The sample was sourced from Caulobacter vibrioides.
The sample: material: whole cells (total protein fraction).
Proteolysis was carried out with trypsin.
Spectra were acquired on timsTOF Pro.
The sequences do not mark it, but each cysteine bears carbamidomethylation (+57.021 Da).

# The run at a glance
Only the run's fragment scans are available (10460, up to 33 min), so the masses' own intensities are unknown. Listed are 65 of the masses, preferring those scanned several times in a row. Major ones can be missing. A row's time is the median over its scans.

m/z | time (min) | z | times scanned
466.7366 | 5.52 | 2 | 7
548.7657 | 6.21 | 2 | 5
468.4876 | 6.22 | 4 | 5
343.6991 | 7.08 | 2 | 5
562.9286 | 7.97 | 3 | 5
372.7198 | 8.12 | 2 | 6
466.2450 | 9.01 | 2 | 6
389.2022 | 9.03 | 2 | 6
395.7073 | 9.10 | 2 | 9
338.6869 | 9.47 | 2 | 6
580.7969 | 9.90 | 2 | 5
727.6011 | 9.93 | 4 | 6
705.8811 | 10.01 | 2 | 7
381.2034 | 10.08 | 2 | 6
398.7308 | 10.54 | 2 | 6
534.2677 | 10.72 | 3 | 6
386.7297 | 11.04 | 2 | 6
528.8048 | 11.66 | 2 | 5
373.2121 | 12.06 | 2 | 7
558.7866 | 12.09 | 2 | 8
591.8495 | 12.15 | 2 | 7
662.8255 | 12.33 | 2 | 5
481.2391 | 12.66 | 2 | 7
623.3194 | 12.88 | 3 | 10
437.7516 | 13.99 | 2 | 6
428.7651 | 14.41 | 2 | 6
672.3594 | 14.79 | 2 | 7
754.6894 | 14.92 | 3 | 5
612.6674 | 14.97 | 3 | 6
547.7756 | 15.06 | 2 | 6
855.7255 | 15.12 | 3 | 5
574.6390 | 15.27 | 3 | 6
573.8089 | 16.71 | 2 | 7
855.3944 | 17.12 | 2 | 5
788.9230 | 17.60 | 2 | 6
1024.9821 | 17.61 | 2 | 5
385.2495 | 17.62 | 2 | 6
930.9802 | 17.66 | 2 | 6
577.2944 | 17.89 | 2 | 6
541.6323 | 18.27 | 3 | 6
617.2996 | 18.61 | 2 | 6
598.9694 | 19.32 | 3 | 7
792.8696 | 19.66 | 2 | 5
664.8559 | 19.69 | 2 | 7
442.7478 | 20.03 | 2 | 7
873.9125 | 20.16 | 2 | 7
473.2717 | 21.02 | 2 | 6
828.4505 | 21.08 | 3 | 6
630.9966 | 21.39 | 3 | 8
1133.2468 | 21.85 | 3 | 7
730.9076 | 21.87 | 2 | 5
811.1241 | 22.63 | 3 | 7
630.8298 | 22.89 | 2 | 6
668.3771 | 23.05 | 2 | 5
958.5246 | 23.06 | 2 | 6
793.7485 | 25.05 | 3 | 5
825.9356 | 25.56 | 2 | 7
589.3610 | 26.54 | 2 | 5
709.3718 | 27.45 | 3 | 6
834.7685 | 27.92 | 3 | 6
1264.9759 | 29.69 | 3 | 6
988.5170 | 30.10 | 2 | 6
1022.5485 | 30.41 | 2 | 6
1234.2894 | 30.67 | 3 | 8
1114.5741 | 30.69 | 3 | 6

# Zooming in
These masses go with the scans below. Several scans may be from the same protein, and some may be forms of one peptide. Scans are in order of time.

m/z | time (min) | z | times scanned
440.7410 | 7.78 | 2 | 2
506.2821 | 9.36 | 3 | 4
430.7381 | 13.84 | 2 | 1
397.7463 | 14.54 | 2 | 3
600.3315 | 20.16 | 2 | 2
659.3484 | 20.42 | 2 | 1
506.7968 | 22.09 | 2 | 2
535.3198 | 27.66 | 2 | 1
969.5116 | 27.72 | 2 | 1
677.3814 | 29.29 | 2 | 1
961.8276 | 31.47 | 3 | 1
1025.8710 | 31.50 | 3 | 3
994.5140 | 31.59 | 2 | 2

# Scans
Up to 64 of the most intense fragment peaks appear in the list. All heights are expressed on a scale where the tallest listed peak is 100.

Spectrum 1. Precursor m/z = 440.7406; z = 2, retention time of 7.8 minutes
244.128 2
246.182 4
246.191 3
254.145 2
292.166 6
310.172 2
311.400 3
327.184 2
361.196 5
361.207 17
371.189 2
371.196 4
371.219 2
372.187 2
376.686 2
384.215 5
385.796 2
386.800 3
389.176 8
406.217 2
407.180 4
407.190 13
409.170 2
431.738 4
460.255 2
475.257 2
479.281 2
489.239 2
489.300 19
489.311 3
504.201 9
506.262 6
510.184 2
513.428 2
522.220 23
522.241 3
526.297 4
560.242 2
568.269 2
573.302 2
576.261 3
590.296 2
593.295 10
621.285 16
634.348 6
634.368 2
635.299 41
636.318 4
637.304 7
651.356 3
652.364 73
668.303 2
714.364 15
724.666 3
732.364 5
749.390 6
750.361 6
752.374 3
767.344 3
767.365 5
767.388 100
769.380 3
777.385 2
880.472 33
Annotation: y2 at 246.182 | y3 at 361.207 | y4 at 489.300 | y5 at 652.364 | y6 at 767.388 | b5 at 635.299 | y5-H2O at 634.348 | y6-NH3 at 750.361 | prec-H2O++ at 431.738 | prec at 880.472 | internal KD at 244.128 | internal YK at 292.166 | internal DYK at 407.190 | internal YKDV at 506.262 | internal DYKD at 522.220
Top candidate: IDYKDVK, probability 99%
From: Small ribosomal subunit protein bS18 (rpsR, Q9A7Q2)

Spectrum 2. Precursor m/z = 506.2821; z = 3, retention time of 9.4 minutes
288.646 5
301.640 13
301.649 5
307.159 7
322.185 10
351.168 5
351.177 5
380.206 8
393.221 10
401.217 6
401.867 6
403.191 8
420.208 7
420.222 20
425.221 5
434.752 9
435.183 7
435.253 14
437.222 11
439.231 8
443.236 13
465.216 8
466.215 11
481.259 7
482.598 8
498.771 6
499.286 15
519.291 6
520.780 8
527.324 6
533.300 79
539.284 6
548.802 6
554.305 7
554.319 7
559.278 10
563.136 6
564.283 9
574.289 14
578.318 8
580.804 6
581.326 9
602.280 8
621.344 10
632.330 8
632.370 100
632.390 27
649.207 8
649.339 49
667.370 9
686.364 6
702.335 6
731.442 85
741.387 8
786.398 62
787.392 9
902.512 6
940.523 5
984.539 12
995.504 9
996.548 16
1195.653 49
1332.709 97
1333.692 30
Annotation: y4 at 420.222 | y5 at 533.300 | y6 at 632.370 | y7 at 731.442 | y8++ at 434.752 | y10 at 996.548 | y12 at 1195.653 | y13 at 1332.709 | b3 at 322.185 | b4 at 393.221 | b7 at 649.339 | b8 at 786.398 | b9++ at 443.236 | b10 at 984.539 | b13++ at 621.344 | y4-NH3 at 403.191 | y11-NH3++ at 554.305
Top candidate: ALHAQGAHVVLSGTR, probability 99%
From: 3-oxoacyl-[acyl-carrier-protein] reductase (CC_1675, Q9A7P5)

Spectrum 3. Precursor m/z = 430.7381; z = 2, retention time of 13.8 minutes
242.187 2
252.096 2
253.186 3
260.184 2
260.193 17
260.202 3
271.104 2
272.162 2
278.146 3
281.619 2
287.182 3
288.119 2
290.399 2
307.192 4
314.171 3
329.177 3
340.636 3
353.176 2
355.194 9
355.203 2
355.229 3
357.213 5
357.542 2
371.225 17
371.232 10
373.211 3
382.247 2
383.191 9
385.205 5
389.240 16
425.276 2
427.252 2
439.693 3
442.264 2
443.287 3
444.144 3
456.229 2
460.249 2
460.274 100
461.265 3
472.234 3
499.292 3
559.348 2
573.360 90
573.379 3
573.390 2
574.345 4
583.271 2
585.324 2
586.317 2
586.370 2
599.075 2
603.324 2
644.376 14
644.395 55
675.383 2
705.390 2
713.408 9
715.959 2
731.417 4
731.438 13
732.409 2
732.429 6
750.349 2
Annotation: y2 at 260.193 | y3 at 389.240 | y4 at 460.274 | y5 at 573.360 | y5++ at 287.182 | y6 at 644.395 | y7 at 731.438 | b3 at 288.119 | b5 at 472.234 | y2-H2O at 242.187 | y3-H2O at 371.232 | y4-H2O at 442.264 | y7-H2O at 713.408 | y7-H2O++ at 357.213 | b4-H2O at 383.191 | b6-H2O at 583.271 | internal SAL at 272.162 | internal LAE at 314.171 | internal ALAE at 385.205 | internal LAEL at 427.252
Top candidate: ESALAELK, probability 99%
From: 3-oxoacyl-[acyl-carrier-protein] reductase (CC_1675, Q9A7P5)

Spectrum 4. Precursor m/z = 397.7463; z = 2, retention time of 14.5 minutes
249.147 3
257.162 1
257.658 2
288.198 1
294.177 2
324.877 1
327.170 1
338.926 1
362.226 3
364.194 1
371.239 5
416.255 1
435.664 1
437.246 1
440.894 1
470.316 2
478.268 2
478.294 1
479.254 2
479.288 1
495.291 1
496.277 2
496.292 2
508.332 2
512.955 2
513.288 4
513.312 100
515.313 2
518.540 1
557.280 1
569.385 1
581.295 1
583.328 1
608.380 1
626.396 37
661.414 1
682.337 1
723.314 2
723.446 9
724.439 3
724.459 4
Annotation: y2 at 288.198 | y3 at 416.255 | y4 at 513.312 | y4++ at 257.162 | y5 at 626.396 | y6 at 723.446 | y6++ at 362.226 | y4-NH3 at 496.292
Top candidate: APLPQLR, probability 98%
From: Tat pathway signal sequence domain protein (CCNA_03909, A0A0H3ID02)

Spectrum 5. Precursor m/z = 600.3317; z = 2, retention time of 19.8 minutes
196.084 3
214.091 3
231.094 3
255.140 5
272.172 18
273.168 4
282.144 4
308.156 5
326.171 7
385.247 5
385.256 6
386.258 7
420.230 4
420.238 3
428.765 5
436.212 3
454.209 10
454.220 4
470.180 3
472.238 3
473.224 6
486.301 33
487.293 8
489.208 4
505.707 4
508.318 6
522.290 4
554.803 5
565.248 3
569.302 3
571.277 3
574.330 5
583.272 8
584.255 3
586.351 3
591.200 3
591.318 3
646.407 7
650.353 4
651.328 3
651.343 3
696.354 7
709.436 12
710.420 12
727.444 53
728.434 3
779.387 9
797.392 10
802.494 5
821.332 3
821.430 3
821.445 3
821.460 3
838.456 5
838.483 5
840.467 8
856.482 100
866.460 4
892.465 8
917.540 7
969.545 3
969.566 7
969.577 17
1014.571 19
Annotation: y2 at 272.172 | y3 at 385.256 | y4 at 486.301 | y6 at 727.444 | y7 at 856.482 | y8 at 969.577 | b2 at 231.094 | b4 at 473.224 | y2-NH3 at 255.140 | y6-H2O at 709.436 | y6-NH3 at 710.420 | y7-H2O at 838.483 | y7-NH3++ at 420.238 | b3-H2O at 326.171 | b5-H2O at 583.272 | b5-NH3 at 584.255 | b6-H2O at 696.354 | b7-H2O at 797.392 | prec-H2O++ at 591.318 | internal TIEQ at 472.238
Top candidate: ETIEQITIPR, probability 99%
From: Tat pathway signal sequence domain protein (CCNA_03909, A0A0H3ID02)

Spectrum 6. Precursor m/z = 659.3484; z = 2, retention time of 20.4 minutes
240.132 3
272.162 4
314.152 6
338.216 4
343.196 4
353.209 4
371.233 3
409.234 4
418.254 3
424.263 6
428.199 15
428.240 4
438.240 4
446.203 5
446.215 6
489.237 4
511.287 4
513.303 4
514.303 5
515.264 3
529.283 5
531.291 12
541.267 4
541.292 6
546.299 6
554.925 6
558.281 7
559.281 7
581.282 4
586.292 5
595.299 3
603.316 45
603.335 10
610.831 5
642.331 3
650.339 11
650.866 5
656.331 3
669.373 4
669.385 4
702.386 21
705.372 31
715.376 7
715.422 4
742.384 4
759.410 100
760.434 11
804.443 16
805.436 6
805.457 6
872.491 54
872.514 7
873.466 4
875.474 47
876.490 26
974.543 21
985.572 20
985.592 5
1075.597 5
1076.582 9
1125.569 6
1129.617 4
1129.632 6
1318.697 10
Annotation: y5 at 546.299 | y6 at 603.316 | y7 at 702.386 | y8 at 759.410 | y9 at 872.491 | y10 at 985.572 | y12 at 1129.632 | b5 at 446.203 | b6 at 559.281 | b8 at 715.376 | y6-NH3 at 586.292 | y8-NH3 at 742.384 | y9-NH3++ at 428.240 | b5-H2O at 428.199 | b13-H2O at 1125.569 | a6 at 531.291 | prec-H2O++ at 650.339
Top candidate: GMGSLLGVGQGSVR, probability 99%
From: Probable cytosol aminopeptidase (pepA, Q9A7M9)

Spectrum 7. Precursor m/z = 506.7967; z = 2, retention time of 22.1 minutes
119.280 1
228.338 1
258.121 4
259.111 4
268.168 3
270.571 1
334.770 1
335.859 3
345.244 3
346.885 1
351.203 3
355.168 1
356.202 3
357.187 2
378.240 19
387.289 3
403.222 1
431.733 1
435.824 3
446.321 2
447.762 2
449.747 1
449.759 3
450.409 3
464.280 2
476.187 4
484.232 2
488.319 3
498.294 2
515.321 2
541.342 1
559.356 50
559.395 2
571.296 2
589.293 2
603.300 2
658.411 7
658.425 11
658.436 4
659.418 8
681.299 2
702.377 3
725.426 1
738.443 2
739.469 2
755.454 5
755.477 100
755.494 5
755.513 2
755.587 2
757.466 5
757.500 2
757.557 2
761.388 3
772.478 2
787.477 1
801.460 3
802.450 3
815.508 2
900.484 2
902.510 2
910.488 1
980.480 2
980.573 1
Annotation: y4 at 488.319 | y5 at 559.356 | y6 at 658.425 | y7 at 755.477 | y7++ at 378.240 | b2 at 258.121 | y5-H2O at 541.342 | y7-NH3 at 738.443
Top candidate: AWPVATIVR, probability 98%
From: Dihydroorotase (CC_0388, Q9AB46)

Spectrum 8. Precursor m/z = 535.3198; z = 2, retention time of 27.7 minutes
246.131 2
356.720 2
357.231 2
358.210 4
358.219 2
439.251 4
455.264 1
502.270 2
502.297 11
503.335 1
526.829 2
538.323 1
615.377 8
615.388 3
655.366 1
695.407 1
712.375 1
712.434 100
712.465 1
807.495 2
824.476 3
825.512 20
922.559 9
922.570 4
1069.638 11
Annotation: y4 at 502.297 | y6 at 712.434 | y6++ at 356.720 | y7 at 825.512 | y8 at 922.570 | b3 at 358.210 | b4 at 455.264 | y6-NH3 at 695.407 | prec at 1069.638 | internal PIEV at 439.251 | internal PIEVV at 538.323
Top candidate: FPLPIEVVR, probability 99%
From: Ribose-5-phosphate isomerase A (rpiA, Q9A5Z4)

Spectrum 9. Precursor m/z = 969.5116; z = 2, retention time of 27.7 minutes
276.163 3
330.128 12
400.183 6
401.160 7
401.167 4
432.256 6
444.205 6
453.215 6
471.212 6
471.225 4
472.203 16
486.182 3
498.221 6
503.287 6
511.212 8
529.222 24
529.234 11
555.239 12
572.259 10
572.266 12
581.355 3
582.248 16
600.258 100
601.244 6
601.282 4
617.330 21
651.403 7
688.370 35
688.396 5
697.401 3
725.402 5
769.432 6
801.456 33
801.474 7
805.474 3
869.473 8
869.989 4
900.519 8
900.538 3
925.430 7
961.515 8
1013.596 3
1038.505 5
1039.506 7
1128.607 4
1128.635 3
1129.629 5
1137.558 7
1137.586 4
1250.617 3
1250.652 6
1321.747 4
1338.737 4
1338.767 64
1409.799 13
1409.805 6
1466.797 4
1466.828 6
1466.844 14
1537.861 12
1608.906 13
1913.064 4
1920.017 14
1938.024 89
Annotation: y2 at 276.163 | y4 at 432.256 | y5 at 503.287 | y6 at 617.330 | y7 at 688.370 | y8 at 801.456 | y9 at 900.519 | y10 at 1013.596 | y11 at 1128.635 | y13 at 1338.767 | y14 at 1409.805 | y15 at 1466.828 | y16 at 1537.861 | y16++ at 769.432 | y17 at 1608.906 | y18++ at 869.473 | b3 at 330.128 | b4 at 401.167 | b5 at 472.203 | b6 at 529.222 | b7 at 600.258 | b10 at 925.430 | b11 at 1038.505 | b12 at 1137.586 | b13 at 1250.652 | y13-NH3 at 1321.747 | y15-NH3++ at 725.402 | b6-H2O at 511.212 | b7-H2O at 582.248 | a5 at 444.205 | a7 at 572.266 | prec at 1938.024 | internal PLDIVI at 651.403
Top candidate: AEEAAGAPLDIVIANAGVTR, probability 99%
From: 3-oxoacyl-[acyl-carrier-protein] reductase (CC_1675, Q9A7P5)

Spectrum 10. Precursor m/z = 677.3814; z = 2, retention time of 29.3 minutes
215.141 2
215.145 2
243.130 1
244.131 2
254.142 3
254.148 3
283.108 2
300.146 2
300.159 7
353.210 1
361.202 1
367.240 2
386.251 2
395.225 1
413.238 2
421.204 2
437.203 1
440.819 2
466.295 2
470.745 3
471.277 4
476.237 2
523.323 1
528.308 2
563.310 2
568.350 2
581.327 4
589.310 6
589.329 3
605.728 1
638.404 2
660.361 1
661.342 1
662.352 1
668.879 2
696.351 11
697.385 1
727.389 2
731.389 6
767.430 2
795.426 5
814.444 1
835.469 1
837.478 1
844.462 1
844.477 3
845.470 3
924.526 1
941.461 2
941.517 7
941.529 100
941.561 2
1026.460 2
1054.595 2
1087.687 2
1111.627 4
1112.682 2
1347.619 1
Annotation: y3 at 361.202 | y4 at 476.237 | y5 at 589.310 | y6 at 660.361 | y7 at 731.389 | y8 at 844.477 | y9 at 941.529 | y9++ at 471.277 | y10 at 1054.595 | y11 at 1111.627 | b2 at 243.130 | b3 at 300.159 | b4 at 413.238 | b4-H2O at 395.225 | a2 at 215.141 | prec-NH3++ at 668.879 | internal PLAALD at 581.327
Top candidate: ELGIPLAALDDVK, probability 99%
From: Ribose-5-phosphate isomerase A (rpiA, Q9A5Z4)

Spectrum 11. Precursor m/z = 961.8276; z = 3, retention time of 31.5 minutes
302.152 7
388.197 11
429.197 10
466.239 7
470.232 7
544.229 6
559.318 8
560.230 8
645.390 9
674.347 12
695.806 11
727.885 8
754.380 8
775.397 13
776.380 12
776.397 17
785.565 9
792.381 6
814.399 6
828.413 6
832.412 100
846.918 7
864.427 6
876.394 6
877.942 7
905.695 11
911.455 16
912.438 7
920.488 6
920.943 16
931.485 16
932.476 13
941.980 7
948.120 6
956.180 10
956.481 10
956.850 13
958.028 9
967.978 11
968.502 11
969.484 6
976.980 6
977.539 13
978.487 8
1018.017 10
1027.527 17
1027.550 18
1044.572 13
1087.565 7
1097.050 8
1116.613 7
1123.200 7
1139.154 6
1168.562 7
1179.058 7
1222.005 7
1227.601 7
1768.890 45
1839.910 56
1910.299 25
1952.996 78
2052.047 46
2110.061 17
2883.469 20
Annotation: y5 at 559.318 | y6 at 674.347 | y7 at 775.397 | y7++ at 388.197 | y8 at 832.412 | y9 at 931.485 | y9++ at 466.239 | y10 at 1044.572 | b17 at 1768.890 | b18 at 1839.910 | b19 at 1952.996 | b20 at 2052.047 | b24++ at 1227.601 | y8-H2O at 814.399 | y10-NH3 at 1027.550 | y17-NH3++ at 877.942 | b18-H2O++ at 911.455 | b19-H2O++ at 967.978 | prec at 2883.469 | internal LADE at 429.197
Top candidate: SVTGVVDHGLFLDLADEALVGTDEGVVR, probability 90%
From: Ribose-5-phosphate isomerase A (rpiA, Q9A5Z4)

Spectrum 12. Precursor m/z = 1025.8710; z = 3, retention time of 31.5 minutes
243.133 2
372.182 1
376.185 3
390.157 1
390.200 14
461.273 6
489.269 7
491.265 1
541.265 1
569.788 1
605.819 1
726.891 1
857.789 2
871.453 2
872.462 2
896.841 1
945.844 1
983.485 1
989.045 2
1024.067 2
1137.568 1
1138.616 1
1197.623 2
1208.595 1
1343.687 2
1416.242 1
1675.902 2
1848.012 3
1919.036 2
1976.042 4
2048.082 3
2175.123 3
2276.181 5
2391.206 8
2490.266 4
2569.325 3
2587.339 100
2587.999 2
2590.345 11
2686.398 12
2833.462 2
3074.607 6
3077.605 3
Annotation: y9 at 871.453 | y11 at 1137.568 | y12 at 1208.595 | y17 at 1675.902 | y19 at 1848.012 | y20 at 1919.036 | y21 at 1976.042 | y23 at 2175.123 | y24 at 2276.181 | y24++ at 1138.616 | y25 at 2391.206 | y26 at 2490.266 | y27 at 2587.339 | y28 at 2686.398 | y28++ at 1343.687 | y29 at 2833.462 | b2 at 243.133 | b3 at 390.200 | b4 at 489.269 | y5-H2O at 541.265 | y10-NH3 at 983.485 | y27-H2O at 2569.325 | a4 at 461.273 | internal EFV at 376.185
Top candidate: IEFVPVDTQAGATAALAVLAHEGAALSPEAR, probability 99%
From: Probable cytosol aminopeptidase (pepA, Q9A7M9)

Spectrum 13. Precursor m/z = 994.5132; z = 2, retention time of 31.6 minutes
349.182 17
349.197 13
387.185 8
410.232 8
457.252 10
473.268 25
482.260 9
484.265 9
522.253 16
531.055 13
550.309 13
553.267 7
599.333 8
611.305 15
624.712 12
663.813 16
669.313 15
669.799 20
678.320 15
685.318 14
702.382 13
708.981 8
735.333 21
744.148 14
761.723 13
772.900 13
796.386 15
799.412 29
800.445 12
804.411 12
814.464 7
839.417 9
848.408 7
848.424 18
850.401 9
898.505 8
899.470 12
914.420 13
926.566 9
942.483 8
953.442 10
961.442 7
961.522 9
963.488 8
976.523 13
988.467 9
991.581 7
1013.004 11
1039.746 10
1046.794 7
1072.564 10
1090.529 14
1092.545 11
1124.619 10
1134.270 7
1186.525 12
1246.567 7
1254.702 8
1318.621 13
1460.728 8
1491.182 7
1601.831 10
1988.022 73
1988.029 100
Annotation: y3 at 349.197 | y6 at 678.320 | y7 at 735.333 | y8 at 848.424 | y10 at 1090.529 | y15 at 1601.831 | b4 at 387.185 | b8 at 799.412 | b9 at 898.505 | b5-H2O at 482.260 | prec at 1988.022
Top candidate: GLESLGLEVEILGEAEMAK, probability 90%
From: Probable cytosol aminopeptidase (pepA, Q9A7M9)

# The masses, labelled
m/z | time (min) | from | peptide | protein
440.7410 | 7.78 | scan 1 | IDYKDVK | rpsR
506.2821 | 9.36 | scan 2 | ALHAQGAHVVLSGTR | 3-oxoacyl-[acyl-carrier-protein] reductase (Q9A7P5)
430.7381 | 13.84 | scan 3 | ESALAELK | 3-oxoacyl-[acyl-carrier-protein] reductase (Q9A7P5)
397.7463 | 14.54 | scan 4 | APLPQLR | Tat pathway signal sequence domain protein (A0A0H3ID02)
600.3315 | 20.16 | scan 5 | ETIEQITIPR | Tat pathway signal sequence domain protein (A0A0H3ID02)
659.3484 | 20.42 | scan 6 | GMGSLLGVGQGSVR | pepA
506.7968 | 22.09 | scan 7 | AWPVATIVR | Dihydroorotase (Q9AB46)
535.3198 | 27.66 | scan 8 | FPLPIEVVR | rpiA
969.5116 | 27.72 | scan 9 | AEEAAGAPLDIVIANAGVTR | 3-oxoacyl-[acyl-carrier-protein] reductase (Q9A7P5)
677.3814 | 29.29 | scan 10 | ELGIPLAALDDVK | rpiA
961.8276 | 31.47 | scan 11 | SVTGVVDHGLFLDLADEALVGTDEGVVR | rpiA
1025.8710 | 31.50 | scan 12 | IEFVPVDTQAGATAALAVLAHEGAALSPEAR | pepA
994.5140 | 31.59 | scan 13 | GLESLGLEVEILGEAEMAK | pepA

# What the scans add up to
- Scans 2, 3 and 9: 3 peptides of 3-oxoacyl-[acyl-carrier-protein] reductase (CC_1675, Q9A7P5). These scans cover residues 25-47 and 74-93 of its 246 residues.
- Scans 4 and 5: 2 peptides of Tat pathway signal sequence domain protein (CCNA_03909, A0A0H3ID02). These scans cover residues 55-61 and 171-180 of its 240 residues.
- Scans 6, 12 and 13: 3 peptides of Probable cytosol aminopeptidase (pepA, Q9A7M9). These scans cover residues 3-33, 200-218 and 220-233 of its 493 residues.
- Scans 8, 10 and 11: 3 peptides of Ribose-5-phosphate isomerase A (rpiA, Q9A5Z4). These scans cover residues 62-74, 129-137 and 197-224 of its 227 residues.